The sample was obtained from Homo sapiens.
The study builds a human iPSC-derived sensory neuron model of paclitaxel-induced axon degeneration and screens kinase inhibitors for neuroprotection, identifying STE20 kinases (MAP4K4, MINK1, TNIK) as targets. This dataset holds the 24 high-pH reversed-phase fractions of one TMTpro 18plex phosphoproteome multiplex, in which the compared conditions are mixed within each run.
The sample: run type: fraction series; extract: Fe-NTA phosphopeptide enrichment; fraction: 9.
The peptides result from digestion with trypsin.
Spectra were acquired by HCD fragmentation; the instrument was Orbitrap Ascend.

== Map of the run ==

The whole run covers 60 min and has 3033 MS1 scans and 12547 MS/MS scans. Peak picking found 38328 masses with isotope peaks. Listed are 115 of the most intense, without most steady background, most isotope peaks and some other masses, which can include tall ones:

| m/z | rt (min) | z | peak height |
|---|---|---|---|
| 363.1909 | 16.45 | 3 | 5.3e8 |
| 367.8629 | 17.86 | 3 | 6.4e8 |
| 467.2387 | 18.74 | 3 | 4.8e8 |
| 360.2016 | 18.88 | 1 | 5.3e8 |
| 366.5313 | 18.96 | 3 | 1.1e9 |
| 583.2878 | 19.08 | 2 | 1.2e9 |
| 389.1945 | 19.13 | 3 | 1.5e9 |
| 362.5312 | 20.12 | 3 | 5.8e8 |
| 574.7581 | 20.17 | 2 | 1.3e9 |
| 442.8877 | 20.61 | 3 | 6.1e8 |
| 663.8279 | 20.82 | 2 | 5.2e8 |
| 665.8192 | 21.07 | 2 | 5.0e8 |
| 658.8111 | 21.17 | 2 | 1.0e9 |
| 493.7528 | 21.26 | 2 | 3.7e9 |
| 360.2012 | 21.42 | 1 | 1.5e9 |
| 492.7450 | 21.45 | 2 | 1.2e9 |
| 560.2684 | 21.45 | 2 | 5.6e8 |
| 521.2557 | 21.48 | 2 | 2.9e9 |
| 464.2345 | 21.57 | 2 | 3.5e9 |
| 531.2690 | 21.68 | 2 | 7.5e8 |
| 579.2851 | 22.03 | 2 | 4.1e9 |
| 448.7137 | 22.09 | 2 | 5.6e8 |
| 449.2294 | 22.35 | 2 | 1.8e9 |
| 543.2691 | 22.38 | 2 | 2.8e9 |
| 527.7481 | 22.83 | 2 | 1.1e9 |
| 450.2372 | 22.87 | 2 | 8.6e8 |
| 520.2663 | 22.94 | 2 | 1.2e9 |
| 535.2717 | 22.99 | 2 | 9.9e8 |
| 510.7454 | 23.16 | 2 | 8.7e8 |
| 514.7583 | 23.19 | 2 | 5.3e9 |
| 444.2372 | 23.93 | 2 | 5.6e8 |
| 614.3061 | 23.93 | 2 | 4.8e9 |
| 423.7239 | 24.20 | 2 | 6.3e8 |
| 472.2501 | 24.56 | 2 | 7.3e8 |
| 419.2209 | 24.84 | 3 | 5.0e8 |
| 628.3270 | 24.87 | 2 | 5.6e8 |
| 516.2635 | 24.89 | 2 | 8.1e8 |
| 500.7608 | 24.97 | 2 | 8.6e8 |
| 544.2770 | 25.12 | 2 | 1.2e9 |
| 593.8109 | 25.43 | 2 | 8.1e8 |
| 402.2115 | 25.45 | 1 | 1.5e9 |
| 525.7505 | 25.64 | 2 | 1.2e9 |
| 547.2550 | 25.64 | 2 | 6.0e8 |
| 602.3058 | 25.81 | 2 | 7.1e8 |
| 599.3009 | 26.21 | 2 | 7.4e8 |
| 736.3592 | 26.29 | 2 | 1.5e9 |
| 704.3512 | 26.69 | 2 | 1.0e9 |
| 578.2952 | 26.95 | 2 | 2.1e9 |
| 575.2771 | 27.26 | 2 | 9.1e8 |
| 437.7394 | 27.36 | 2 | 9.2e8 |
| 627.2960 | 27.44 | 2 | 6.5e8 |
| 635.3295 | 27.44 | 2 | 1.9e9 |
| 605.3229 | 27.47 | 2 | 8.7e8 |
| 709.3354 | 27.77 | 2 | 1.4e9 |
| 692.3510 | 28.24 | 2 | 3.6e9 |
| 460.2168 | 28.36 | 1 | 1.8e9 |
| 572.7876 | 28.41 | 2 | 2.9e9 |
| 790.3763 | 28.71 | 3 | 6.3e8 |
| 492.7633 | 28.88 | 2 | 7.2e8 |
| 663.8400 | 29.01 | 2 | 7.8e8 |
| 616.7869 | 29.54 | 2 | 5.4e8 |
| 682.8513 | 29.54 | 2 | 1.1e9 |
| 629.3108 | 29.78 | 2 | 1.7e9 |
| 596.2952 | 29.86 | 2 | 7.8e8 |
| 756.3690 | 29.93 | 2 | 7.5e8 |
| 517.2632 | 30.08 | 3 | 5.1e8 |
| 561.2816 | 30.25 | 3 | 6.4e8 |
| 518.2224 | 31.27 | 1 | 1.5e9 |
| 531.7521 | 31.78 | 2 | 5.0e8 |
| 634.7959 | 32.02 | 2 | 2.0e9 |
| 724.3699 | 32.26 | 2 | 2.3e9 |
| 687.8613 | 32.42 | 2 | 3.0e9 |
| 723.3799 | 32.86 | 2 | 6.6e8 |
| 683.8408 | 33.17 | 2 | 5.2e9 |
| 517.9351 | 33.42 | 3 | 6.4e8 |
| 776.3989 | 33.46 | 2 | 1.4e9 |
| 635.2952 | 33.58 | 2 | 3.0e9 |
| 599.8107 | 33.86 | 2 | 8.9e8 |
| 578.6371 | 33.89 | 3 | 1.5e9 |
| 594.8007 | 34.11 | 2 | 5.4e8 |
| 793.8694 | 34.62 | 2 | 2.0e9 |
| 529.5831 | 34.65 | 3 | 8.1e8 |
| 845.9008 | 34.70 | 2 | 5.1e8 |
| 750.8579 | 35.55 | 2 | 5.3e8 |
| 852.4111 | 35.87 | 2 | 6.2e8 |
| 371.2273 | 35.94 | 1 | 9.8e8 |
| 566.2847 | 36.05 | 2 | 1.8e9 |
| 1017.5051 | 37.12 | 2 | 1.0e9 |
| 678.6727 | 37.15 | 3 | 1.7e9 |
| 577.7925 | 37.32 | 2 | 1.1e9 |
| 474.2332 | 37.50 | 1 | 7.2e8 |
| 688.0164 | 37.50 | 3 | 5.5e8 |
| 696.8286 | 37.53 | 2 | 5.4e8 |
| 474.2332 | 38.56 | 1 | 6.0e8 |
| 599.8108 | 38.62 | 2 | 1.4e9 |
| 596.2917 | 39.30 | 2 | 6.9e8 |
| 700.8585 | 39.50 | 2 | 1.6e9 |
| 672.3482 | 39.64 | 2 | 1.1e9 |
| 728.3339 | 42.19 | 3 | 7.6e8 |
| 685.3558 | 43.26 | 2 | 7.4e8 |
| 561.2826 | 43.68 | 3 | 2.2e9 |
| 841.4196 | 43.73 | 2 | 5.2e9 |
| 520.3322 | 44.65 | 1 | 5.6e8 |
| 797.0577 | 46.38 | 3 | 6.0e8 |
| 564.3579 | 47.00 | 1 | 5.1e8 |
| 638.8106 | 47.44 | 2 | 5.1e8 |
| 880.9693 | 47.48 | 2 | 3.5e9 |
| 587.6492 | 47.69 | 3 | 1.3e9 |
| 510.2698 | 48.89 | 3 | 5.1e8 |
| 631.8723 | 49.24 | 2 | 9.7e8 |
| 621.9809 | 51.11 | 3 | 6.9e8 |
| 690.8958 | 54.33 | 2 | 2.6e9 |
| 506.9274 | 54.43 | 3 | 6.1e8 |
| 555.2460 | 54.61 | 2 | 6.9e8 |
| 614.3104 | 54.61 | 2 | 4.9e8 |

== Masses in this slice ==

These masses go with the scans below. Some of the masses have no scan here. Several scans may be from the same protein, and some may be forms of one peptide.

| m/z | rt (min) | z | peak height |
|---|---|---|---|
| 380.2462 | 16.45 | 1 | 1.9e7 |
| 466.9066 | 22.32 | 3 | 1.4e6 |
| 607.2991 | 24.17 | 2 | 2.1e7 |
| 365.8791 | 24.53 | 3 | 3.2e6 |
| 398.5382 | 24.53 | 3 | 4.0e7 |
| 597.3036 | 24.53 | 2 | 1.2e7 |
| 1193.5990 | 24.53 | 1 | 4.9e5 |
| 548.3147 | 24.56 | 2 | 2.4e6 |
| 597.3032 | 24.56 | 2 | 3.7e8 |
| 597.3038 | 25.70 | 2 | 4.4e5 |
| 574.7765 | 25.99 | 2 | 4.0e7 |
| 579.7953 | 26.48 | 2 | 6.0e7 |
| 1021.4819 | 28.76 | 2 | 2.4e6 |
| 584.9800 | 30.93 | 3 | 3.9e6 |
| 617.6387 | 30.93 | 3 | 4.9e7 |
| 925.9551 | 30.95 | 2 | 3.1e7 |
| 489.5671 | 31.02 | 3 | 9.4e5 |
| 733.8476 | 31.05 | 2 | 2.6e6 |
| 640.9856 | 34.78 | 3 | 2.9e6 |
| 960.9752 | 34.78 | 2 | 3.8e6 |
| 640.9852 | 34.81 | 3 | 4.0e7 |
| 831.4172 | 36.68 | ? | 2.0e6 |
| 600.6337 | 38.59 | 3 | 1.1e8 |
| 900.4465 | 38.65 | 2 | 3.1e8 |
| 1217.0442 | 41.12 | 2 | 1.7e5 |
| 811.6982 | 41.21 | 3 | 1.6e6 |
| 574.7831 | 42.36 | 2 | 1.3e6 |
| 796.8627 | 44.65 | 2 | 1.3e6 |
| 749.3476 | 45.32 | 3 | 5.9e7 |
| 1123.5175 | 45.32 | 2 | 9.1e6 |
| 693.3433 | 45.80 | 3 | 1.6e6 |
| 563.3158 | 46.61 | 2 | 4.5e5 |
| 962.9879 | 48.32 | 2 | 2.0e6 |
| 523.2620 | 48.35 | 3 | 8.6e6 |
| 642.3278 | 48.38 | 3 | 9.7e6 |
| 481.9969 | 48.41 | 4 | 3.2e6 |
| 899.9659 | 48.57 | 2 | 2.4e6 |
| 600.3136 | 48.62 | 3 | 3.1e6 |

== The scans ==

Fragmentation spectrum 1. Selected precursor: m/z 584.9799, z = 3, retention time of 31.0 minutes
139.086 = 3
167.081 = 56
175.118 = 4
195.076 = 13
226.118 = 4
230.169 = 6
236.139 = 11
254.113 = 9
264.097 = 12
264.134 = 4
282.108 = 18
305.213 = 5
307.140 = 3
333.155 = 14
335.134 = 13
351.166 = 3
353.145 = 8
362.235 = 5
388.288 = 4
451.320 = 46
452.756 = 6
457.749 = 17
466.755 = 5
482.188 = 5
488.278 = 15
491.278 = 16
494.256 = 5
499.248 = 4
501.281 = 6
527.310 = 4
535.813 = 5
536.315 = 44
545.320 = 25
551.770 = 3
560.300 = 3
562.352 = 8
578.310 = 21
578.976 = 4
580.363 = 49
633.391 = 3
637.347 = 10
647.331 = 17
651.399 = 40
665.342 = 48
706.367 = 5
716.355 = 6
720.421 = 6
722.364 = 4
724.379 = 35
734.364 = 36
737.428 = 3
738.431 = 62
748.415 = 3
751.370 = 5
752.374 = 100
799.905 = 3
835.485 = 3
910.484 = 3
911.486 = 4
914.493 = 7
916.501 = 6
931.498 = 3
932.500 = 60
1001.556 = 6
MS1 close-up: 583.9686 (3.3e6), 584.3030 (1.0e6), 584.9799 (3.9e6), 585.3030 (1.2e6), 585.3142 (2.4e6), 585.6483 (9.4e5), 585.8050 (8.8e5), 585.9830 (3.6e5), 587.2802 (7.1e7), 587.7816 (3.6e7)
Candidates: {"[+304.2071]-GESSSPS[-18.0106]PSAEK[+304.2071]": "probable, 85%"}
From: Protein ITPRID2 (ITPRID2, P28290)
Peak annotations: 139.086 int. PS[-18.0106]-CO; 167.081 int. PS[-18.0106]; 254.113 int. SPS[-18.0106]; 264.134 int. PS[-18.0106]P; 305.213 tag ion; 351.166 int. SPS[-18.0106]P; 362.235 b_1; 451.320 y_1; 452.756 y_6++; 491.278 b_2; 501.281 y_7++; 560.300 b_3-H2O; 562.352 y_2-H2O; 578.310 b_3; 578.976 parent-H2O+++; 580.363 y_2; 633.391 y_3-H2O; 637.347 a_4; 647.331 b_4-H2O; 651.399 y_3; 665.342 b_4; 720.421 y_4-H2O; 724.379 a_5; 734.364 b_5-H2O; 738.431 y_4; 752.374 b_5; 835.485 y_5; 1001.556 y_7

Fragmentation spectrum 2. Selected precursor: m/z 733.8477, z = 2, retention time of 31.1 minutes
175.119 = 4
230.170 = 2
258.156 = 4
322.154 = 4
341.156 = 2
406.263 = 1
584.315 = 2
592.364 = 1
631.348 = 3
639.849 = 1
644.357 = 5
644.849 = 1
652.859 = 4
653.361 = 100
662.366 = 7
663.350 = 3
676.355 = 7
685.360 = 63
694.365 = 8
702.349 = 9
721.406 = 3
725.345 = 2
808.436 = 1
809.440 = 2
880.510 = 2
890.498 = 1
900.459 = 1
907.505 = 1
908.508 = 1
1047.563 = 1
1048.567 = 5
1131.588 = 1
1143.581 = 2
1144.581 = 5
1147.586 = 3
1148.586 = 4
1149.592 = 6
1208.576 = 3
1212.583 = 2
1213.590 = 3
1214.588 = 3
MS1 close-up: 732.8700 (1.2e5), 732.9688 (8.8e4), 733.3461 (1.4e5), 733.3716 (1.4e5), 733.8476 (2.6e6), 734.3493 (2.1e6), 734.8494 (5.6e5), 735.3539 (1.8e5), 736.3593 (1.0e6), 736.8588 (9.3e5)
Candidates: {"[+304.2071]-TSVESVGT[+79.9663]M[+15.9949]R": "probable, 90%"}
From: Serine/threonine-protein kinase 3 (STK3, Q13188)
Peak annotations: 175.119 y_1; 258.156 y_2-CH4SO; 322.154 y_2; 406.263 b_1; 592.364 b_3; 721.406 b_4; 808.436 b_5; 907.505 b_6; 1047.563 b_8-H3PO4

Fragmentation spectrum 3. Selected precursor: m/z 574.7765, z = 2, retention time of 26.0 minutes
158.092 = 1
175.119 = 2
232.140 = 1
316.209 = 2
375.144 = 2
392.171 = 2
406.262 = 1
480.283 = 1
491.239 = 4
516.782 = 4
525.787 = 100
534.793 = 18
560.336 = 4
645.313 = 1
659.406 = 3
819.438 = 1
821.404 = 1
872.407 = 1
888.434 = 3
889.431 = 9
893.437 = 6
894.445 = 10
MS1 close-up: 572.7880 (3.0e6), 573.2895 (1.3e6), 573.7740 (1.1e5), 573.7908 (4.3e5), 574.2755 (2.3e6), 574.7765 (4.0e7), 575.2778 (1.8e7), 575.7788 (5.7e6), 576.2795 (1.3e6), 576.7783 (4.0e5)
Candidates: {"[+304.2071]-TAT[+79.9663]VC[+57.0215]GR": "secure, 98%"}
From: Cdc42 effector protein 2 (CDC42EP2, O14613)
Peak annotations: 158.092 y_1-NH3; 175.119 y_1; 232.140 y_2; 375.144 y_3-NH3; 392.171 y_3; 406.262 b_1; 491.239 y_4; 525.787 parent-H3PO4++; 560.336 b_3-H3PO4; 645.313 y_6-H3PO4; 659.406 b_4-H3PO4; 819.438 b_5-H3PO4

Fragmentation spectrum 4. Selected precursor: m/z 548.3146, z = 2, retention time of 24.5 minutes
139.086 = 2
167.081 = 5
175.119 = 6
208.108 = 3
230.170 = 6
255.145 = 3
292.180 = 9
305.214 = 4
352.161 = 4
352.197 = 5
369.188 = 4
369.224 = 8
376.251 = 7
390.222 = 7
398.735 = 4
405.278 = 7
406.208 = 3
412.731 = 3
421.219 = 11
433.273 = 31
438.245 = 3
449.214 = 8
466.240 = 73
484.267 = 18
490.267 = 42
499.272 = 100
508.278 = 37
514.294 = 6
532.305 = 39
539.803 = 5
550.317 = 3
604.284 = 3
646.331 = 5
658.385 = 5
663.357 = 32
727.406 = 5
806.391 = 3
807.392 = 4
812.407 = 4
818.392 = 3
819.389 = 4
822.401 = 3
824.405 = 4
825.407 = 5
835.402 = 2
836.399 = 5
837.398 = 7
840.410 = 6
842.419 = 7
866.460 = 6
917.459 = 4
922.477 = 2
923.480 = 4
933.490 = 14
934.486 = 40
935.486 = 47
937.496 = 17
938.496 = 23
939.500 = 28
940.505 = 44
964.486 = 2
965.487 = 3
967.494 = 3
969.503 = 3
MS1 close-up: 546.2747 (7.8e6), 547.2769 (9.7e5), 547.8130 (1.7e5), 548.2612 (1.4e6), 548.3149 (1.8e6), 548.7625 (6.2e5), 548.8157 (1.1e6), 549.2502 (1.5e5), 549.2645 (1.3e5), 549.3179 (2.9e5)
Candidates: {"[+304.2071]-QPQS[-18.0106]PPR": "probable, 90%"}
From: Pericentrin (PCNT, O95613)
Peak annotations: 175.119 y_1; 255.145 y_2-NH3; 305.214 tag ion; 352.197 y_3-NH3; 369.224 y_3; 405.278 a_1; 421.219 y_4-NH3; 433.273 b_1; 438.245 y_4; 539.803 parent-NH3++; 646.331 y_6-NH3; 658.385 b_3; 663.357 y_6; 727.406 b_4

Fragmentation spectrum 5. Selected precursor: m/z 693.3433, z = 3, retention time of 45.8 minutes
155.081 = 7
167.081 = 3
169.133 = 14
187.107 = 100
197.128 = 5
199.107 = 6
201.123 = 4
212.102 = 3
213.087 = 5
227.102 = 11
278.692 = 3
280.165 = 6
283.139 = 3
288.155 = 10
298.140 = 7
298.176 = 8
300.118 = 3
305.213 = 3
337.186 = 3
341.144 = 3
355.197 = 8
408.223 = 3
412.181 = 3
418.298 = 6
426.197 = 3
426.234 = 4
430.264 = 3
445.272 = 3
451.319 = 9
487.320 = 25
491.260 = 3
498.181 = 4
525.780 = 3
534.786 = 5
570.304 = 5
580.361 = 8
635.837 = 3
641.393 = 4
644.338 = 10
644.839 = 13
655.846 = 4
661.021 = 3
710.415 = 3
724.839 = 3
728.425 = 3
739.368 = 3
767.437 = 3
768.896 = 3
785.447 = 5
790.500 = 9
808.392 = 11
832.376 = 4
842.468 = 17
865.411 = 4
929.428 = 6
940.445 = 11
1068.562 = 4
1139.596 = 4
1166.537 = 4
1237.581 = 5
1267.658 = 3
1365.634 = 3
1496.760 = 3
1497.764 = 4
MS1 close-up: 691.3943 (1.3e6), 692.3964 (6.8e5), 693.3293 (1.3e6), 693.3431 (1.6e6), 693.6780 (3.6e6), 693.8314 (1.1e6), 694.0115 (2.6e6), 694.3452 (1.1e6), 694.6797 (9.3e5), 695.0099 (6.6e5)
Candidates: {"[+304.2071]-LS[+79.9663]PGSGGPEAQTAGPVTPA": "secure, 99%"}
From: Pericentrin (PCNT, O95613)
Peak annotations: 155.081 int. PG; 169.133 int. PV-CO; 187.107 y_2; 197.128 int. PV; 199.107 int. TP; 201.123 int. VT; 212.102 int. GGP; 227.102 int. PE; 280.165 int. PVT-H2O; 288.155 y_3; 298.140 int. PEA; 298.176 int. PVT; 305.213 tag ion; 341.144 int. GGPE; 355.197 int. GPVT; 418.298 b_1; 426.197 int. PEAQ; 487.320 b_2-H3PO4; 641.393 b_4-H3PO4; 728.425 b_5-H3PO4; 739.368 b_4; 785.447 b_6-H3PO4; 808.392 b_5-H2O; 842.468 b_7-H3PO4; 865.411 b_6-H2O; 940.445 b_7; 1068.562 b_9-H3PO4; 1139.596 b_10-H3PO4; 1166.537 b_9; 1237.581 b_10; 1267.658 b_11-H3PO4; 1365.634 b_11; 1496.760 b_14-H3PO4; 1497.764 b_14-H3PO4 isotope

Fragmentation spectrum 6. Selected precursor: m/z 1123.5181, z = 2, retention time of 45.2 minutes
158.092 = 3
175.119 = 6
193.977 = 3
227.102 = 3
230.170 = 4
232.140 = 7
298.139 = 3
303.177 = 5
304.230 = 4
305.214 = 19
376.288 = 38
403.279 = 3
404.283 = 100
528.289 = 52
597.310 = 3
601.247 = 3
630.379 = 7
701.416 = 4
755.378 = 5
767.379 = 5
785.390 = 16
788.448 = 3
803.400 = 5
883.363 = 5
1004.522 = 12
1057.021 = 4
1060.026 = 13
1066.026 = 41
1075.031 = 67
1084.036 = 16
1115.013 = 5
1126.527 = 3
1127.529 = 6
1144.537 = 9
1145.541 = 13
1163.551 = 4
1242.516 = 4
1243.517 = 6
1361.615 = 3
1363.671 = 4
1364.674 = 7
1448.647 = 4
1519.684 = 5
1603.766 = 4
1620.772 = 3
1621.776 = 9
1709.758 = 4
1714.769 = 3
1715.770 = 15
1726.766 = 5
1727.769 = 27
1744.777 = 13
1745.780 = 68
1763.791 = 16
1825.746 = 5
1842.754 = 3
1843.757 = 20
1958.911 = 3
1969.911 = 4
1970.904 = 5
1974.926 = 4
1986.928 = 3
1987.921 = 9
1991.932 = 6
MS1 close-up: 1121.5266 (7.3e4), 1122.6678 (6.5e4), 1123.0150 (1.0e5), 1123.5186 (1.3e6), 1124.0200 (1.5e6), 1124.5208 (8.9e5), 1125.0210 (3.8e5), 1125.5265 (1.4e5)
Candidates: {"[+304.2071]-VPEASSEPFDTSS[+79.9663]PQAGR": "probable, 95%"}
From: Zinc fingers and homeoboxes protein 3 (ZHX3, Q9H4I2)
Peak annotations: 158.092 y_1-NH3; 175.119 y_1; 227.102 int. PE; 232.140 y_2; 298.139 int. PEA; 303.177 y_3; 305.214 tag ion; 376.288 a_1; 404.283 b_1; 528.289 y_5; 597.310 y_6-H3PO4; 601.247 int. PEASSE; 630.379 b_3; 701.416 b_4; 785.390 y_8-H3PO4; 788.448 b_5; 883.363 y_8; 1004.522 b_7; 1115.013 parent-NH3++; 1144.537 y_11-H3PO4; 1242.516 y_11; 1243.517 y_11 isotope; 1363.671 b_10; 1620.772 b_13-H3PO4; 1744.777 y_17-H3PO4; 1842.754 y_17

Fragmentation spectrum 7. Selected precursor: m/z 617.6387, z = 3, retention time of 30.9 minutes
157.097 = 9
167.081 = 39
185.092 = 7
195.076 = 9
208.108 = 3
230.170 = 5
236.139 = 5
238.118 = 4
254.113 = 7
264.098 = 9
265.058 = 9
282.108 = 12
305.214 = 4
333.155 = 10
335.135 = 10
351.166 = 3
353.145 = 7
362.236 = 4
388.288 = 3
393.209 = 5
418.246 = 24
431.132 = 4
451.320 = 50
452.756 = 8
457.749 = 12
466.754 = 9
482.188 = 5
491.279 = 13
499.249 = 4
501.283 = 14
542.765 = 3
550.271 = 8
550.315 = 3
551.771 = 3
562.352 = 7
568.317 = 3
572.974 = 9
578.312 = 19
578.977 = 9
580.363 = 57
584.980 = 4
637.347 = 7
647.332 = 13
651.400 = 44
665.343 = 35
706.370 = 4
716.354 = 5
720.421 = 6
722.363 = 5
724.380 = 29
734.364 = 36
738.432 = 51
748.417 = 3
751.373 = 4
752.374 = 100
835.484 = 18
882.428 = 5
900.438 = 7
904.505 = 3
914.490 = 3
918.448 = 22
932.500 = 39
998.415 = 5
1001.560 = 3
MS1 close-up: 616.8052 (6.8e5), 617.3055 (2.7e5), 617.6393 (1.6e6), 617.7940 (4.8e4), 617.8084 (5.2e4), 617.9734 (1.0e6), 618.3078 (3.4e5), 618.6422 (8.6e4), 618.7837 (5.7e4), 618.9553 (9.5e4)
Relative to scan 1, the neutral mass is about 97.98 Da heavier. Recurring here: that scan's b_3, b_4, b_5, y_1, y_2, y_3, y_4 and y_5. Shifted by that mass, divided by the ion's charge: scan 1's y_7++ to 550.271.
Candidates: {"[+304.2071]-GESSSPS[+79.9663]PSAEK[+304.2071]": "secure, 99%"}
From: Protein ITPRID2 (ITPRID2, P28290)
Peak annotations: 157.097 int. SP-CO; 167.081 int. SP-H2O; 185.092 int. SP; 265.058 int. PS[+79.9663]; 305.214 tag ion; 362.236 b_1; 418.246 y_5++; 451.320 y_1; 452.756 y_6-H3PO4++; 491.279 b_2; 501.283 y_7-H3PO4++; 550.271 y_7++; 550.315 a_3; 562.352 y_2-H2O; 578.312 b_3; 580.363 y_2; 584.980 parent-H3PO4+++; 637.347 a_4; 647.332 b_4-H2O; 651.400 y_3; 665.343 b_4; 720.421 y_4-H2O; 724.380 a_5; 734.364 b_5-H2O; 738.432 y_4; 752.374 b_5; 835.484 y_5; 904.505 y_6-H3PO4; 918.448 b_7-H3PO4; 998.415 b_7-H2O; 1001.560 y_7-H3PO4

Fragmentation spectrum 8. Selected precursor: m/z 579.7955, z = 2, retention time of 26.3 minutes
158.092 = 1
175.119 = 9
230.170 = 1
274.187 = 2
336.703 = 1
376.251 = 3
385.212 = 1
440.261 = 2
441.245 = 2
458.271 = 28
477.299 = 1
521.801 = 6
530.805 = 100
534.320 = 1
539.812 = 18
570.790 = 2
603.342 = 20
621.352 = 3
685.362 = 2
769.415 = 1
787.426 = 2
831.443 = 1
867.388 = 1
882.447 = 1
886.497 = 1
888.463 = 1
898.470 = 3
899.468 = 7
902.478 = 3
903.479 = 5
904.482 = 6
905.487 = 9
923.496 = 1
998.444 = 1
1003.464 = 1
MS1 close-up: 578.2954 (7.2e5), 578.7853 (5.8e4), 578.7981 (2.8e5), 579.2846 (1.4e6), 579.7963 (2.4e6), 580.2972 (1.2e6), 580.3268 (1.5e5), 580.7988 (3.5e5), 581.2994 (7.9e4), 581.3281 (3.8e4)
Candidates: {"[+304.2071]-ATGS[+79.9663]PSVR": "secure, 99%"}
From: Coiled-coil domain-containing protein 71 (CCDC71, Q8IV32)
Peak annotations: 158.092 y_1-NH3; 175.119 y_1; 274.187 y_2; 376.251 b_1; 440.261 y_4-H2O; 441.245 y_4-NH3; 458.271 y_4; 477.299 b_2; 530.805 parent-H3PO4++; 534.320 b_3; 570.790 parent-H2O++; 603.342 b_4-H3PO4; 685.362 y_7-H3PO4; 787.426 b_6-H3PO4; 867.388 b_6-H2O; 886.497 b_7-H3PO4

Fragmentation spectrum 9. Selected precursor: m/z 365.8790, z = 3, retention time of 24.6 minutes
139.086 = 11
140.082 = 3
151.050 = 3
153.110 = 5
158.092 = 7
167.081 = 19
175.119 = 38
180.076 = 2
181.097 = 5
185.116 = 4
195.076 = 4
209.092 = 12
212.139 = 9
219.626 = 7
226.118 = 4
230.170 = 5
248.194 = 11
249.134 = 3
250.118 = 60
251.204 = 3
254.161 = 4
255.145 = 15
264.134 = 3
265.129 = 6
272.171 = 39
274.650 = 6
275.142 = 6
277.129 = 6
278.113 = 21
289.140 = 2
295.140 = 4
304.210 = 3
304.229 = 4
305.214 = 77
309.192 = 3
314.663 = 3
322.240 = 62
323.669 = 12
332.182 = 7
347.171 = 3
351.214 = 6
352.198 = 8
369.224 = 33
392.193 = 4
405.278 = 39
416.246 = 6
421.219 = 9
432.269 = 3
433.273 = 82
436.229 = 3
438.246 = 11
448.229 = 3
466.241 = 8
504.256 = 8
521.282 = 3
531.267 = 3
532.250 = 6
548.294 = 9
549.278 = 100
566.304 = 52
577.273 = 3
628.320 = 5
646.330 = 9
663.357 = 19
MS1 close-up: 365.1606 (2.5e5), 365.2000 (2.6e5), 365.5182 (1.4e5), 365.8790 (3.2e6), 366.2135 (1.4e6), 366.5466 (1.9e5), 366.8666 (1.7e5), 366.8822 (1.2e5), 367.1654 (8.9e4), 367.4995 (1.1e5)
The same neutral mass as scan 4, at another charge and at about the same time. Recurring here: scan 4's b_1, y_1, y_3, y_4 and y_6.
Candidates: {"[+304.2071]-QPQS[-18.0106]PPR": "probable, 90%"}
From: Pericentrin (PCNT, O95613)
Peak annotations: 139.086 int. S[-18.0106]P-CO; 158.092 y_1-NH3; 167.081 int. S[-18.0106]P; 175.119 y_1; 185.116 y_3++; 219.626 y_4++; 226.118 int. PQ; 254.161 y_2-H2O; 255.145 y_2-NH3; 264.134 int. S[-18.0106]PP; 272.171 y_2; 274.650 y_5-H2O++; 275.142 y_5-NH3++; 277.129 int. PQS[-18.0106]-H2O; 295.140 int. PQS[-18.0106]; 305.214 tag ion; 323.669 y_6-NH3++; 332.182 y_6++; 351.214 y_3-H2O; 352.198 y_3-NH3; 369.224 y_3; 392.193 int. PQS[-18.0106]P; 405.278 a_1; 421.219 y_4-NH3; 433.273 b_1; 438.246 y_4; 548.294 y_5-H2O; 549.278 y_5-NH3; 566.304 y_5; 646.330 y_6-NH3; 663.357 y_6

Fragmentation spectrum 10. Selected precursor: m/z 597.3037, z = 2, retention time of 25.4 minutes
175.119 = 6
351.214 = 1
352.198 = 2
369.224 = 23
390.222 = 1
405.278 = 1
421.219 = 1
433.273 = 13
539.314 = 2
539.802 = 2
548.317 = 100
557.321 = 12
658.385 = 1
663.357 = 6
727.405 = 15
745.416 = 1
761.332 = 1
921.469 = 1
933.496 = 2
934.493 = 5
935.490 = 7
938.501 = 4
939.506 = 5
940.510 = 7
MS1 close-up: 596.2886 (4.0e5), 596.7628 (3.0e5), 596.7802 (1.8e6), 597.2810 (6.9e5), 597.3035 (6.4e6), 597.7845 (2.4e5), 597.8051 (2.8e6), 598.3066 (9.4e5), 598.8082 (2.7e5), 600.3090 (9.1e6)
Compared with scan 9, this peptide measures about 97.98 Da heavier. Shared peaks include scan 9's b_1, y_1 and y_3. Shifted by that mass: that scan's y_6 to 761.332.
Candidates: {"[+304.2071]-QPQS[+79.9663]PPR": "secure, 99%"}
From: Pericentrin (PCNT, O95613)
Peak annotations: 175.119 y_1; 351.214 y_3-H2O; 352.198 y_3-NH3; 369.224 y_3; 405.278 a_1; 433.273 b_1; 548.317 parent-H3PO4++; 658.385 b_3; 663.357 y_6-H3PO4; 727.405 b_4-H3PO4; 761.332 y_6

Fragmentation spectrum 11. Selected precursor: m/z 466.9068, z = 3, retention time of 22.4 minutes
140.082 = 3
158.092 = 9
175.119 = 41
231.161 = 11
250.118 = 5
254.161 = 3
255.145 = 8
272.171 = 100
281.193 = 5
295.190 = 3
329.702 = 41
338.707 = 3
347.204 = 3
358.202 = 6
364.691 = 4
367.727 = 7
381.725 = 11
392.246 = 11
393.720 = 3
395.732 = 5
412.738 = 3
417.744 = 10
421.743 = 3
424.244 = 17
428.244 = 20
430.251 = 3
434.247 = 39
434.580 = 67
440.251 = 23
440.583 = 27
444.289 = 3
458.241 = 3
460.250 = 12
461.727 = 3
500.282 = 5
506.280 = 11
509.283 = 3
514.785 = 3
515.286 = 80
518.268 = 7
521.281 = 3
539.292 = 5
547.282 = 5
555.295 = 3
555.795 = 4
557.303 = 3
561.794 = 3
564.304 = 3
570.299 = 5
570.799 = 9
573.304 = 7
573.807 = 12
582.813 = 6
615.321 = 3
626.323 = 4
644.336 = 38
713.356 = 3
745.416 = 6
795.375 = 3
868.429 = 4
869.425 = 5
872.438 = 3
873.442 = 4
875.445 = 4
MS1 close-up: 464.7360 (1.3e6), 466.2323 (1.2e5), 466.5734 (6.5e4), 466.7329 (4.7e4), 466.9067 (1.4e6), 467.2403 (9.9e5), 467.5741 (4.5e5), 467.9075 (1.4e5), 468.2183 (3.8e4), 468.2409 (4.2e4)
Candidates: {"[+304.2071]-RATEPST[+79.9663]PR": "probable, 95%"}
From: Microtubule organization protein AKNA (AKNA, Q7Z591)
Peak annotations: 158.092 y_1-NH3; 175.119 y_1; 231.161 b_1++; 254.161 y_2-H2O; 255.145 y_2-NH3; 272.171 y_2; 381.725 b_4++; 430.251 b_5++; 434.247 parent-H3PO4+++; 515.286 b_7-H3PO4++; 539.292 y_5-H3PO4; 745.416 b_4-NH3

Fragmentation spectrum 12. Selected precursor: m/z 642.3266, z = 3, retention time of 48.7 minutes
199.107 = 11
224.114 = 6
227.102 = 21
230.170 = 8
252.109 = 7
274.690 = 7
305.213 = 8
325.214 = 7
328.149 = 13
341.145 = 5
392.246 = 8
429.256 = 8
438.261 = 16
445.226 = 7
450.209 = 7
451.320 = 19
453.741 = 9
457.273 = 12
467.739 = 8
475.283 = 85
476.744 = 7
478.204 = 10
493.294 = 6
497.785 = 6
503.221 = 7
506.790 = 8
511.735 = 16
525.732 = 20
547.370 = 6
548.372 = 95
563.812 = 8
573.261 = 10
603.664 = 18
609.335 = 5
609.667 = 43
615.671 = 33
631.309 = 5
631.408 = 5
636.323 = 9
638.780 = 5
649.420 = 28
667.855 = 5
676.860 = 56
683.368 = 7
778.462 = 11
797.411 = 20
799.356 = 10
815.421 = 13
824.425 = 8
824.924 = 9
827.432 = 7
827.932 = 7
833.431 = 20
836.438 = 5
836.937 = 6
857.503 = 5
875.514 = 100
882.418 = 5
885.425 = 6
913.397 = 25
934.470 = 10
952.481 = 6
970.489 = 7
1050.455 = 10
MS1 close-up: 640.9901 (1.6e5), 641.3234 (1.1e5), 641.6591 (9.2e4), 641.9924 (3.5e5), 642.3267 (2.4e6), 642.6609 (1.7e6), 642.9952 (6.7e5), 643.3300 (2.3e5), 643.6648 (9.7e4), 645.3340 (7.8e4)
Candidates: {"[+304.2071]-ST[+79.9663]PENHPETPK[+304.2071]": "secure, 98%"}
From: Nipped-B-like protein (NIPBL, Q6KC79)
Peak annotations: 199.107 int. TP; 224.114 int. NH-CO; 227.102 int. PE; 252.109 int. NH; 274.690 y_2++; 305.213 tag ion; 325.214 y_3++; 328.149 int. PET; 341.145 int. PEN; 392.246 b_1; 429.256 y_5-H2O++; 438.261 y_5++; 451.320 y_1; 475.283 b_2-H3PO4; 476.744 b_6-H3PO4++; 478.204 int. PENH; 497.785 y_6-H2O++; 506.790 y_6++; 525.732 b_6++; 548.372 y_2; 563.812 y_7++; 573.261 b_2; 609.667 parent-H3PO4+++; 631.408 y_3-H2O; 636.323 parent-H2O+++; 638.780 b_8++; 649.420 y_3; 667.855 y_9-H2O++; 676.860 y_9++; 778.462 y_4; 799.356 b_4; 815.421 b_5-H3PO4; 857.503 y_5-H2O; 875.514 y_5; 913.397 b_5; 952.481 b_6-H3PO4; 1050.455 b_6

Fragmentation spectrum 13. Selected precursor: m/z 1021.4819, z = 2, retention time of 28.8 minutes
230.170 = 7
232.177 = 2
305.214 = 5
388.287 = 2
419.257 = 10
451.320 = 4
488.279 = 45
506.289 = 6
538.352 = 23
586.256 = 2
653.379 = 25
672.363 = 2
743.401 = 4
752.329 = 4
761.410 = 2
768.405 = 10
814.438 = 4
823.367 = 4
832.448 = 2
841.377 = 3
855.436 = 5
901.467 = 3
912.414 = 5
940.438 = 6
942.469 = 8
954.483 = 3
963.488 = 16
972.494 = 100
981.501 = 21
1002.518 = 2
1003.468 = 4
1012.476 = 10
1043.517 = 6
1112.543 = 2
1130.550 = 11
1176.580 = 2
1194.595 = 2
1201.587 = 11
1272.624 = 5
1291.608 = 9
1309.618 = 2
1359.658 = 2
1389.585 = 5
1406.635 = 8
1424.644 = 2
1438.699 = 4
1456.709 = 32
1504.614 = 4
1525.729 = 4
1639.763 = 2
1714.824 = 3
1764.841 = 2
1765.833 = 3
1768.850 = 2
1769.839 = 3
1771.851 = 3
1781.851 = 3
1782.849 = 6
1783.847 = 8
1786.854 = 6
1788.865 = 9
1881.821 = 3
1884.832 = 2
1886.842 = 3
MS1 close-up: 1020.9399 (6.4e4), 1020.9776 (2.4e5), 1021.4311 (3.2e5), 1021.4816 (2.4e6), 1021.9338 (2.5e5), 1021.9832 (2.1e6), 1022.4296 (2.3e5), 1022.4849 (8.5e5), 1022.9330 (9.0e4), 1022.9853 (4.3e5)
Candidates: {"[+304.2071]-NSPSAASTSS[+79.9663]N[+0.9840]DSK[+304.2071]": "probable, 90%"}
From: Arginine-glutamic acid dipeptide repeats protein (RERE, Q9P2R6)
Peak annotations: 305.214 tag ion; 419.257 b_1; 451.320 y_1; 488.279 b_2-H2O; 506.289 b_2; 538.352 y_2; 653.379 y_3; 672.363 b_4-H2O; 743.401 b_5-H2O; 761.410 b_5; 768.405 y_4; 814.438 b_6-H2O; 832.448 b_6; 901.467 b_7-H2O; 972.494 parent-H3PO4++; 1002.518 b_8-H2O; 1012.476 parent-H2O++; 1112.543 y_8-H3PO4; 1176.580 b_10-H3PO4; 1291.608 b_11-H3PO4; 1389.585 b_11; 1406.635 b_12-H3PO4; 1438.699 y_12-H3PO4; 1504.614 b_12; 1525.729 y_13-H3PO4

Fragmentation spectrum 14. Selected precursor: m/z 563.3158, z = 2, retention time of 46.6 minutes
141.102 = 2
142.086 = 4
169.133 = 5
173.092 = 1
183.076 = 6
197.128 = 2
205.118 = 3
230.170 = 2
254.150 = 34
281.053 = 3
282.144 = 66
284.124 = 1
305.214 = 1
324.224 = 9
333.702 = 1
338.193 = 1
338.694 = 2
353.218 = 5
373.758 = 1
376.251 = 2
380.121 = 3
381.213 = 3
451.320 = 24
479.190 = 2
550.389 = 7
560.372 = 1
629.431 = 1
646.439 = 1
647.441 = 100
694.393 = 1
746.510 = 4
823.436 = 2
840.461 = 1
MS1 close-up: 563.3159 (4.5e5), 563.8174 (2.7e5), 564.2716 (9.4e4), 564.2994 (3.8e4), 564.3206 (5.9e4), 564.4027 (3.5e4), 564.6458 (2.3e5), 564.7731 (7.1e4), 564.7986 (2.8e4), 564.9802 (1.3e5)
Candidates: {"[+42.0106]-AS[+79.9663]VVPVK[+304.2071]": "secure, 99%"}
From: Isoform 2 of ATP synthase F(0) complex subunit f, mitochondrial (ATP5MF, P56134-2)
Peak annotations: 169.133 int. VP-CO; 183.076 b_2-H3PO4; 197.128 int. VP; 281.053 b_2; 282.144 b_3-H3PO4; 305.214 tag ion; 373.758 y_4++; 380.121 b_3; 381.213 b_4-H3PO4; 451.320 y_1; 479.190 b_4; 550.389 y_2; 629.431 y_3-H2O; 647.441 y_3; 746.510 y_4

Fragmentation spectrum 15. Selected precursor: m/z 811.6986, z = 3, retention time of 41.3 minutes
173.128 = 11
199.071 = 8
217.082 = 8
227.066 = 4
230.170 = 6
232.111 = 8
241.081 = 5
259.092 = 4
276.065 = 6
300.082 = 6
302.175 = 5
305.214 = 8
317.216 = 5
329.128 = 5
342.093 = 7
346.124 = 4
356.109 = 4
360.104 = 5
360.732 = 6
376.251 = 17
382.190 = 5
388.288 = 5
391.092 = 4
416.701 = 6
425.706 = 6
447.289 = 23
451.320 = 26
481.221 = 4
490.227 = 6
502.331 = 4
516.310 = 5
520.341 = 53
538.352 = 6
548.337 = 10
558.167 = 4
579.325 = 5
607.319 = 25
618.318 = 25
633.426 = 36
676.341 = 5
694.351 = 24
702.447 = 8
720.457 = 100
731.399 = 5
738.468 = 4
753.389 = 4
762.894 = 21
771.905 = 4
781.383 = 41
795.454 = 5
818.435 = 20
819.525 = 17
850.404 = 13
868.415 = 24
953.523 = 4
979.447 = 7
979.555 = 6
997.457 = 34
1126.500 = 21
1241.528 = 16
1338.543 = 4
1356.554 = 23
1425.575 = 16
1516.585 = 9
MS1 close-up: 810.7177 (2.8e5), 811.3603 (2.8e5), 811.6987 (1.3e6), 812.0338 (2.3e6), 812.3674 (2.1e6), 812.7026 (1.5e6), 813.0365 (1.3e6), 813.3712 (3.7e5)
Candidates: {"[+304.2071]-AAC[+57.0215]SSSEEDDC[+57.0215]VSLS[+79.9663]K[+304.2071]": "secure, 99%"}
From: Mitochondrial fission regulator 1-like (MTFR1L, Q9H019)
Peak annotations: 199.071 int. SE-H2O; 217.082 int. SE; 241.081 int. EE-H2O; 259.092 int. EE; 276.065 int. DC[+57.0215]; 305.214 tag ion; 317.216 y_3-H3PO4++; 342.093 int. EDD-H2O; 346.124 int. SEE; 360.104 int. EDD; 360.732 y_4-H3PO4++; 376.251 b_1; 391.092 int. DDC[+57.0215]; 447.289 b_2; 451.320 y_1; 520.341 y_2-H3PO4; 579.325 a_3; 607.319 b_3; 618.318 y_2; 633.426 y_3-H3PO4; 676.341 b_4-H2O; 694.351 b_4; 720.457 y_4-H3PO4; 731.399 y_3; 753.389 a_5; 781.383 b_5; 818.435 y_4; 819.525 y_5-H3PO4; 850.404 b_6-H2O; 868.415 b_6; 979.447 b_7-H2O; 979.555 y_6-H3PO4; 997.457 b_7; 1126.500 b_8; 1241.528 b_9; 1338.543 b_10-H2O; 1356.554 b_10; 1516.585 b_11

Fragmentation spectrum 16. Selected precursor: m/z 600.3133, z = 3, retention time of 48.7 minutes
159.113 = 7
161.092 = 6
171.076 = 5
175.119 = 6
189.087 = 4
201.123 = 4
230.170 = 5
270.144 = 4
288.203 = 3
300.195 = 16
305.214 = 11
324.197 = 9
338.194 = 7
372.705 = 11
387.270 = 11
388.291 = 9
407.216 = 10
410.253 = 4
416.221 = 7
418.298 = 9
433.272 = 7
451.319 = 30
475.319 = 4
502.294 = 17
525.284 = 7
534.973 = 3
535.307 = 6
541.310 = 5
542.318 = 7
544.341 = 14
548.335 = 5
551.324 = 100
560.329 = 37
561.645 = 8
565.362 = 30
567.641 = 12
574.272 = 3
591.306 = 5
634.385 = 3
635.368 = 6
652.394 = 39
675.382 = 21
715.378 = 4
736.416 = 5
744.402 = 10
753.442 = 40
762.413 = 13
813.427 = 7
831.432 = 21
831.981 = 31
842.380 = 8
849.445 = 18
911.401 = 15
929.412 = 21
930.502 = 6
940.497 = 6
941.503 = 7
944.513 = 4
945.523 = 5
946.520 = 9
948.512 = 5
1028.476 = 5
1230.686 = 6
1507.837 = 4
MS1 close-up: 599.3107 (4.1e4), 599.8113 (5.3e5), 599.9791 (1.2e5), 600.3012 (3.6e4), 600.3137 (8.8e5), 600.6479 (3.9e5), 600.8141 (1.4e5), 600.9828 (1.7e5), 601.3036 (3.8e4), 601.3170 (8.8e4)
Candidates: {"[+304.2071]-IGS[+79.9663]MSSVTSNK[+304.2071]": "secure, 99%"}
From: Protein ITPRID2 (ITPRID2, P28290)
Peak annotations: 305.214 tag ion; 418.298 b_1; 451.319 y_1; 475.319 b_2; 544.341 b_3-H3PO4; 548.335 y_2-NH3; 565.362 y_2; 634.385 y_3-H2O; 635.368 y_3-NH3; 652.394 y_3; 675.382 b_4-H3PO4; 736.416 y_4-NH3; 753.442 y_4; 762.413 b_5-H3PO4; 842.380 b_5-H2O; 849.445 b_6-H3PO4; 929.412 b_6-H2O; 948.512 b_7-H3PO4; 1028.476 b_7-H2O

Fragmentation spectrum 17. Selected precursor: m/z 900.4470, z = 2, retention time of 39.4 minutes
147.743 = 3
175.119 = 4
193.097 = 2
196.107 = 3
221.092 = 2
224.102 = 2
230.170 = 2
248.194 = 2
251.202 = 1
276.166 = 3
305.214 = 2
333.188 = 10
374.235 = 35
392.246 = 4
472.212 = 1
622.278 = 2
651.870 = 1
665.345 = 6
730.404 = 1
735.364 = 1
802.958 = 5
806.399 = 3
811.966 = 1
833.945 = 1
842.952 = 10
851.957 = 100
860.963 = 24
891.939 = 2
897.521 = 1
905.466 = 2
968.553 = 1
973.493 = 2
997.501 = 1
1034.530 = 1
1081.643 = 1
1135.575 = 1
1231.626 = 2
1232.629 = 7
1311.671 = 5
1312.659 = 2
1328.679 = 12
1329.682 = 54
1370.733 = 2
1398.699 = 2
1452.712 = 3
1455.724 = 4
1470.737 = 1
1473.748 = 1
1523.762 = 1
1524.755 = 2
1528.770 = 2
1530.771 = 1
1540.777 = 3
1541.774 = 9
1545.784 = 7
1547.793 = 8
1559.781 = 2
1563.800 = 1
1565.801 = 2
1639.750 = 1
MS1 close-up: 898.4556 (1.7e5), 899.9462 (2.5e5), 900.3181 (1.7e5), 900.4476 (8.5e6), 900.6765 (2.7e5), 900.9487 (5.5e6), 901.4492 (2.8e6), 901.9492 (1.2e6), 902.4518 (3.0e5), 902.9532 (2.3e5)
Candidates: {"[+304.2071]-S[+79.9663]PPTQVAISSDSAR": "probable, 90%"}
From: Coiled-coil domain-containing protein 9B (CCDC9B, Q6ZUT6)
Peak annotations: 175.119 y_1; 305.214 tag ion; 333.188 y_3; 472.212 b_1; 622.278 y_6; 735.364 y_7; 806.399 y_8; 891.939 parent-NH3++; 905.466 y_9; 1231.626 y_12; 1328.679 y_13

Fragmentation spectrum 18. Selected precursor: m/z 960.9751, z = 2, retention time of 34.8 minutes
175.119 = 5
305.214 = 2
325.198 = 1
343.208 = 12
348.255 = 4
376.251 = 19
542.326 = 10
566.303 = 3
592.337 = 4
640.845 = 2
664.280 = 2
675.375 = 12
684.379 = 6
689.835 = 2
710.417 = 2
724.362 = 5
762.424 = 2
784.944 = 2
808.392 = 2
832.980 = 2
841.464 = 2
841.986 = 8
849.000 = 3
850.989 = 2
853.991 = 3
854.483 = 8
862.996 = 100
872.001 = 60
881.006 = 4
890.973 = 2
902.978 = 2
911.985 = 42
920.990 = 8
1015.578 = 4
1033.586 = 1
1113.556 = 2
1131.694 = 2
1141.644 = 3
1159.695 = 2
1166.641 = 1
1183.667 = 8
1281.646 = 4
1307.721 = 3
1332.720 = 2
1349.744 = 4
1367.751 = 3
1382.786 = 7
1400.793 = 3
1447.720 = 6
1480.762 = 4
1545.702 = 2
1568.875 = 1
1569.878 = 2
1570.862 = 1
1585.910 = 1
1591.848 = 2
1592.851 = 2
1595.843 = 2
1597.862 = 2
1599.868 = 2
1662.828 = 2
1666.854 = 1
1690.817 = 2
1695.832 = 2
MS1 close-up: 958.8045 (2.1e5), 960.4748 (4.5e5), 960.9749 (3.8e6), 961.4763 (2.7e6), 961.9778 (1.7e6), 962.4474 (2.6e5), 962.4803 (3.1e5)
Candidates: {"[+304.2071]-APS[+79.9663]PAPRPVPGS[+79.9663]PAR": "secure, 99%"}
From: Rootletin (CROCC, Q5TZA2)
Peak annotations: 175.119 y_1; 305.214 tag ion; 325.198 y_3-H2O; 343.208 y_3; 348.255 a_1; 376.251 b_1; 542.326 b_3-H3PO4; 566.303 y_6-H3PO4; 592.337 y_12-H3PO4++; 664.280 y_6; 710.417 b_5-H3PO4; 724.362 y_14-H3PO4++; 762.424 y_8-H3PO4; 808.392 b_5; 911.985 parent-H3PO4++; 1015.578 y_10-H3PO4; 1113.556 y_10; 1159.695 b_9-H3PO4; 1183.667 y_12-H3PO4; 1281.646 y_12; 1447.720 y_14-H3PO4; 1480.762 b_12-H3PO4; 1545.702 y_14

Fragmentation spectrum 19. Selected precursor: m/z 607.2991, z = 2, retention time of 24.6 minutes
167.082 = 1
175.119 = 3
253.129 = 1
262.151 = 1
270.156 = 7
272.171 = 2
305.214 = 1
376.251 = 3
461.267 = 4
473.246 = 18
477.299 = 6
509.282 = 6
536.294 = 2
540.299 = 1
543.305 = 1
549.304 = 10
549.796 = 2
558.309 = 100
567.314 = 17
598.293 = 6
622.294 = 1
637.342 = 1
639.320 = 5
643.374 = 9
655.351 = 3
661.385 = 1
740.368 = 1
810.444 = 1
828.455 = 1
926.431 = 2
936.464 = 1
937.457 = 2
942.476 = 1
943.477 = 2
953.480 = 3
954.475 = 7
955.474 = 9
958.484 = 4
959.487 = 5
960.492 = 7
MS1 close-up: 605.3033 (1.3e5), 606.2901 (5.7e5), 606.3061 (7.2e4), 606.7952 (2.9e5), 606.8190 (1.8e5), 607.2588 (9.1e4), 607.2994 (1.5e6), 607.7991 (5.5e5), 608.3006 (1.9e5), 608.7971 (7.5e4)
Candidates: {"[+304.2071]-ATPS[+79.9663]PNSR": "secure, 98%"}
From: Pericentrin (PCNT, O95613)
Peak annotations: 175.119 y_1; 262.151 y_2; 305.214 tag ion; 376.251 b_1; 473.246 y_4; 477.299 b_2; 558.309 parent-H3PO4++; 598.293 parent-H2O++; 639.320 y_6-H3PO4; 643.374 b_4-H3PO4; 740.368 y_7-H3PO4

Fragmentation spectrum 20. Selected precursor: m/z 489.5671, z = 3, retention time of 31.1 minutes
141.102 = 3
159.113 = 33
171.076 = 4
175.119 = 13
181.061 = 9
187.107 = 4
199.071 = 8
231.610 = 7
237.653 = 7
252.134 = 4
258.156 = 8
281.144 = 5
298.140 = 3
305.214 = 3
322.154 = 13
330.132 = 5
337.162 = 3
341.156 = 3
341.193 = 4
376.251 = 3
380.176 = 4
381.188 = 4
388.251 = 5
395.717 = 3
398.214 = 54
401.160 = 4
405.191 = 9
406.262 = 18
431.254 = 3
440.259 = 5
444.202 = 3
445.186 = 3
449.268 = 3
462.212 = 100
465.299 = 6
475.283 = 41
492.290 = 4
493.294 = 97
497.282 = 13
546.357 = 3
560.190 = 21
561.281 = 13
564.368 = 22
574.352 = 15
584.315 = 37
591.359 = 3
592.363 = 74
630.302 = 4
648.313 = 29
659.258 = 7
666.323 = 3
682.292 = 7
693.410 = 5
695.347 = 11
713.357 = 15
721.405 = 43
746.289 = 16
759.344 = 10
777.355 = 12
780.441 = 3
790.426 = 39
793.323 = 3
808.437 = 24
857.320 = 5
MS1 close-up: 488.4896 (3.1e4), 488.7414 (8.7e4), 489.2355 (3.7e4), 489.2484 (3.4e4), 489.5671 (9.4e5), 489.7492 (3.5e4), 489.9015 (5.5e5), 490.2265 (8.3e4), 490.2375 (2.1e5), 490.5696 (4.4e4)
Same neutral mass as scan 2, at another charge and at about the same time. Shared peaks include that scan's b_1, b_3, b_4, b_5, y_1 and y_2.
Candidates: {"[+304.2071]-TSVESVGT[+79.9663]M[+15.9949]R": "secure, 99%"}
From: Serine/threonine-protein kinase 3 (STK3, Q13188)
Peak annotations: 159.113 int. SV-CO; 175.119 y_1; 187.107 int. SV; 231.610 y_4-H3PO4++; 258.156 y_2-CH4SO; 281.144 y_5-H3PO4++; 305.214 tag ion; 322.154 y_2; 330.132 y_5++; 405.191 y_3-H3PO4; 406.262 b_1; 462.212 y_4-H3PO4; 465.299 a_2; 475.283 b_2-H2O; 493.294 b_2; 560.190 y_4; 561.281 y_5-H3PO4; 564.368 a_3; 574.352 b_3-H2O; 592.363 b_3; 648.313 y_6-H3PO4; 659.258 y_5; 682.292 y_6-CH4SO; 693.410 a_4; 721.405 b_4; 746.289 y_6; 777.355 y_7-H3PO4; 780.441 a_5; 790.426 b_5-H2O; 808.437 b_5; 857.320 y_7-H2O

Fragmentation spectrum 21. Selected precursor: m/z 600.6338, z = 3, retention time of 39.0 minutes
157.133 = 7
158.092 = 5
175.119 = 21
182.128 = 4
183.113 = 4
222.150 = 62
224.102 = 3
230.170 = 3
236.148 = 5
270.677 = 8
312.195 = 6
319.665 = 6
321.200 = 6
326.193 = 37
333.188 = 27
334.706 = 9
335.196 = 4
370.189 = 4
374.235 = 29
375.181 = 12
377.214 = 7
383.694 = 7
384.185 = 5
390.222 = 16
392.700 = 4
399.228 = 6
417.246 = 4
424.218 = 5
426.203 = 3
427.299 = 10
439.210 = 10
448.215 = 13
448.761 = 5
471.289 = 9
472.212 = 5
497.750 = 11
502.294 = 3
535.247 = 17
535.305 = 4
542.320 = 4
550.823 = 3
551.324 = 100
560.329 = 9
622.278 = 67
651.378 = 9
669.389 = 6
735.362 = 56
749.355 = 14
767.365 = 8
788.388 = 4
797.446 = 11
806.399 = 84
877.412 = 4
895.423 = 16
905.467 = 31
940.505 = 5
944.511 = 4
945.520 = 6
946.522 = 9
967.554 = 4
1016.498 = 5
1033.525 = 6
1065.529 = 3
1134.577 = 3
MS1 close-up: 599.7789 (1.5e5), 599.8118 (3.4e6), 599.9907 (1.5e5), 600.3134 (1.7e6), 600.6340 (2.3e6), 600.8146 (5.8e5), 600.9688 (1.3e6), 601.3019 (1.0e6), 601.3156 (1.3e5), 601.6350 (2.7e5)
Same neutral mass as scan 17, at another charge and at about the same time. The peaks in common include scan 17's b_1, y_1, y_3, y_6, y_7, y_8 and y_9.
Candidates: {"[+304.2071]-S[+79.9663]PPTQVAISSDSAR": "secure, 99%"}
From: Coiled-coil domain-containing protein 9B (CCDC9B, Q6ZUT6)
Peak annotations: 158.092 y_1-NH3; 175.119 y_1; 333.188 y_3; 424.218 int. PPTQ; 448.215 y_4; 471.289 b_2-H3PO4; 472.212 b_1; 535.247 y_5; 622.278 y_6; 669.389 b_4-H3PO4; 735.362 y_7; 749.355 b_4-H2O; 767.365 b_4; 788.388 y_8-H2O; 797.446 b_5-H3PO4; 806.399 y_8; 877.412 b_5-H2O; 895.423 b_5; 905.467 y_9; 967.554 b_7-H3PO4; 1016.498 y_10-NH3; 1033.525 y_10; 1065.529 b_7; 1134.577 y_11

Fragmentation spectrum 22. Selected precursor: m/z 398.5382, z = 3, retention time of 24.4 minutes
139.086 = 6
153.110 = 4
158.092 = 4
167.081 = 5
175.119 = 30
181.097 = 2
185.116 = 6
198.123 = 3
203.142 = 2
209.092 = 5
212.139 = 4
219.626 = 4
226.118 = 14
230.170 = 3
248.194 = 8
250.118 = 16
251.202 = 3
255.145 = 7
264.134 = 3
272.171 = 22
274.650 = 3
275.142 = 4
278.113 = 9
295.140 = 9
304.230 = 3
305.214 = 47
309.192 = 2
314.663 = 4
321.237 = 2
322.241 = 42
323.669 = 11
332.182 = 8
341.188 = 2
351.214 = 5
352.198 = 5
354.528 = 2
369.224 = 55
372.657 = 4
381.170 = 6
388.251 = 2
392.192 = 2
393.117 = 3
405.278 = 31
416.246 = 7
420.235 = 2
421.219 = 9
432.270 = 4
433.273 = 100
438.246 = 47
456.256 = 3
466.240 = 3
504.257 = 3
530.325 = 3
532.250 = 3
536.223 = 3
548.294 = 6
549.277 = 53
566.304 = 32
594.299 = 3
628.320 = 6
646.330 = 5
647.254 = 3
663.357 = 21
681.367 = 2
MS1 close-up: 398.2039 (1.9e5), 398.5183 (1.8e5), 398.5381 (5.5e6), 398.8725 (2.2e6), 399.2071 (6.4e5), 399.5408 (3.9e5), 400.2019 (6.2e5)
Same neutral mass as scan 10, at another charge. Shared peaks include scan 10's b_1, y_1 and y_3.
Candidates: {"[+304.2071]-QPQS[+79.9663]PPR": "secure, 99%"}
From: Pericentrin (PCNT, O95613)
Peak annotations: 158.092 y_1-NH3; 175.119 y_1; 185.116 y_3++; 198.123 int. PQ-CO; 219.626 y_4-H3PO4++; 226.118 int. PQ; 255.145 y_2-NH3; 272.171 y_2; 305.214 tag ion; 332.182 y_6-H3PO4++; 351.214 y_3-H2O; 352.198 y_3-NH3; 369.224 y_3; 372.657 y_6-NH3++; 381.170 y_6++; 393.117 int. PQS[+79.9663]; 405.278 a_1; 433.273 b_1; 438.246 y_4-H3PO4; 530.325 b_2; 536.223 y_4; 566.304 y_5-H3PO4; 647.254 y_5-NH3; 663.357 y_6-H3PO4

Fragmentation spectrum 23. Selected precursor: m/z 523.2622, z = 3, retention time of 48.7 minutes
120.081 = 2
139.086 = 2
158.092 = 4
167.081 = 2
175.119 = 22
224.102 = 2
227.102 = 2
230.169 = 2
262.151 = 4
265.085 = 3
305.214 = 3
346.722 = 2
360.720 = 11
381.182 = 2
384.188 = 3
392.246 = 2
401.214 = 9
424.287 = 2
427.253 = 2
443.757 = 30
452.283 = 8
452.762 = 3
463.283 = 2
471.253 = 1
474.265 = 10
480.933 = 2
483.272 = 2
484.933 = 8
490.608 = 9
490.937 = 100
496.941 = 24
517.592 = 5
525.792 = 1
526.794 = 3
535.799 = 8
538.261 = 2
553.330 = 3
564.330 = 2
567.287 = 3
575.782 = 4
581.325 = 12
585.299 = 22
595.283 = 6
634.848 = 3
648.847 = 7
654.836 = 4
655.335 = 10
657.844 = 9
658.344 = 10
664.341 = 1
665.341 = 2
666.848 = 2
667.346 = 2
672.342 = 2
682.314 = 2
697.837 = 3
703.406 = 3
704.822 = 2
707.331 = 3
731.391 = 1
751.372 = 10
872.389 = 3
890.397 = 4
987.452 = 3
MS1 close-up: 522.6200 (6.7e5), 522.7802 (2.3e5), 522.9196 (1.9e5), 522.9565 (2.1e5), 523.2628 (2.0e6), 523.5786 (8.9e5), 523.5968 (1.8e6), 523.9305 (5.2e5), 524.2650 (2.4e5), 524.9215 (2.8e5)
Candidates: {"[+304.2071]-FEPES[-18.0106]PGFESR": "probable, 85%"}
From: Zinc finger protein 768 (ZNF768, Q9H5H4)
Peak annotations: 120.081 imm F; 158.092 y_1-NH3; 175.119 y_1; 262.151 y_2; 305.214 tag ion; 381.182 y_7++; 424.287 a_1; 452.283 b_1; 538.261 y_4; 553.330 a_2; 581.325 b_2; 595.283 y_5; 872.389 y_8-H2O; 890.397 y_8; 987.452 y_9

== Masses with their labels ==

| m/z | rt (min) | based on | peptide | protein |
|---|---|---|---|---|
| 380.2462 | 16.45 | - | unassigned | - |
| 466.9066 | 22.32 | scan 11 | [+304.2071]-RATEPST[+79.9663]PR | AKNA |
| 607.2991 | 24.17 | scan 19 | [+304.2071]-ATPS[+79.9663]PNSR | PCNT |
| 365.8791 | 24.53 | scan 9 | [+304.2071]-QPQS[-18.0106]PPR | PCNT |
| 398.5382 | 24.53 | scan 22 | [+304.2071]-QPQS[+79.9663]PPR | PCNT |
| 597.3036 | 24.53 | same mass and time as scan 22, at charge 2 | [+304.2071]-QPQS[+79.9663]PPR | PCNT |
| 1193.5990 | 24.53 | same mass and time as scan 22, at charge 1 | [+304.2071]-QPQS[+79.9663]PPR | PCNT |
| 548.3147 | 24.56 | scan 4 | [+304.2071]-QPQS[-18.0106]PPR | PCNT |
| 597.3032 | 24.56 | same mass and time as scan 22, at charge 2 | [+304.2071]-QPQS[+79.9663]PPR | PCNT |
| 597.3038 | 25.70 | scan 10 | [+304.2071]-QPQS[+79.9663]PPR | PCNT |
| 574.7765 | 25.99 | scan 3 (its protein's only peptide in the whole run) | [+304.2071]-TAT[+79.9663]VC[+57.0215]GR | CDC42EP2 (rests on one peptide) |
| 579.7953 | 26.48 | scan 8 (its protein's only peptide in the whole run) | [+304.2071]-ATGS[+79.9663]PSVR | CCDC71 (rests on one peptide) |
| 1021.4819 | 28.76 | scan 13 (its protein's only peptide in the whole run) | [+304.2071]-NSPSAASTSS[+79.9663]N[+0.9840]DSK[+304.2071] | RERE (rests on one peptide) |
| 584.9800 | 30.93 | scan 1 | [+304.2071]-GESSSPS[-18.0106]PSAEK[+304.2071] | ITPRID2 |
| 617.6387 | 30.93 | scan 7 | [+304.2071]-GESSSPS[+79.9663]PSAEK[+304.2071] | ITPRID2 |
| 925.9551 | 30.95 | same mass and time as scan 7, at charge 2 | [+304.2071]-GESSSPS[+79.9663]PSAEK[+304.2071] | ITPRID2 |
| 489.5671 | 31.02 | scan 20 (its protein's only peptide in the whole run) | [+304.2071]-TSVESVGT[+79.9663]M[+15.9949]R | STK3 (rests on one peptide) |
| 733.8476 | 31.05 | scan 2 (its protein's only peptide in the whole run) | [+304.2071]-TSVESVGT[+79.9663]M[+15.9949]R | STK3 (rests on one peptide) |
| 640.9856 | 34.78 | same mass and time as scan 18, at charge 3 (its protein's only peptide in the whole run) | [+304.2071]-APS[+79.9663]PAPRPVPGS[+79.9663]PAR | CROCC (rests on one peptide) |
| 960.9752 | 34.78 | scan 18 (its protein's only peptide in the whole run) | [+304.2071]-APS[+79.9663]PAPRPVPGS[+79.9663]PAR | CROCC (rests on one peptide) |
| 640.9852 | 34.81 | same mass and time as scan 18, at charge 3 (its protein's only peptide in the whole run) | [+304.2071]-APS[+79.9663]PAPRPVPGS[+79.9663]PAR | CROCC (rests on one peptide) |
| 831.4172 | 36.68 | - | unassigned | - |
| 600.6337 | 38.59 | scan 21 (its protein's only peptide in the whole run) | [+304.2071]-S[+79.9663]PPTQVAISSDSAR | CCDC9B (rests on one peptide) |
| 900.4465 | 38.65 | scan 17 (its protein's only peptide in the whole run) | [+304.2071]-S[+79.9663]PPTQVAISSDSAR | CCDC9B (rests on one peptide) |
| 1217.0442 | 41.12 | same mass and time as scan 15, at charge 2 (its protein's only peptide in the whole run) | [+304.2071]-AAC[+57.0215]SSSEEDDC[+57.0215]VSLS[+79.9663]K[+304.2071] | MTFR1L (rests on one peptide) |
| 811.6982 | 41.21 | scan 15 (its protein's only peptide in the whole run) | [+304.2071]-AAC[+57.0215]SSSEEDDC[+57.0215]VSLS[+79.9663]K[+304.2071] | MTFR1L (rests on one peptide) |
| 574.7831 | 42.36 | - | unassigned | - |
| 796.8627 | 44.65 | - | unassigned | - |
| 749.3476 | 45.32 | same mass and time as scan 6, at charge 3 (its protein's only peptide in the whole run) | [+304.2071]-VPEASSEPFDTSS[+79.9663]PQAGR | ZHX3 (rests on one peptide) |
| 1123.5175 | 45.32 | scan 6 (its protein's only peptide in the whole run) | [+304.2071]-VPEASSEPFDTSS[+79.9663]PQAGR | ZHX3 (rests on one peptide) |
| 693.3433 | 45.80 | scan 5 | [+304.2071]-LS[+79.9663]PGSGGPEAQTAGPVTPA | PCNT |
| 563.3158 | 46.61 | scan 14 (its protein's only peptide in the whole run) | [+42.0106]-AS[+79.9663]VVPVK[+304.2071] | ATP5MF (rests on one peptide) |
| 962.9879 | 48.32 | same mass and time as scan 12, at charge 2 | [+304.2071]-ST[+79.9663]PENHPETPK[+304.2071] | NIPBL |
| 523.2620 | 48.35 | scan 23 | [+304.2071]-FEPES[-18.0106]PGFESR | ZNF768 |
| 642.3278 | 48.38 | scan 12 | [+304.2071]-ST[+79.9663]PENHPETPK[+304.2071] | NIPBL |
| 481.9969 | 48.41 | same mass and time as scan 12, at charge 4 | [+304.2071]-ST[+79.9663]PENHPETPK[+304.2071] | NIPBL |
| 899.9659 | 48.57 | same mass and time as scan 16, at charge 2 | [+304.2071]-IGS[+79.9663]MSSVTSNK[+304.2071] | ITPRID2 |
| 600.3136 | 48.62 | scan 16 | [+304.2071]-IGS[+79.9663]MSSVTSNK[+304.2071] | ITPRID2 |

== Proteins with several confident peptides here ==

- Scans 1, 7 and 16: 2 peptides of Protein ITPRID2 (ITPRID2, P28290). These scans cover residues 268-278 and 312-323 of its 1259 residues.
- Scans 4, 5, 9, 10, 19 and 22: 3 peptides of Pericentrin (PCNT, O95613). These scans cover residues 2351-2369, 3239-3245 and 3281-3288 of its 3336 residues.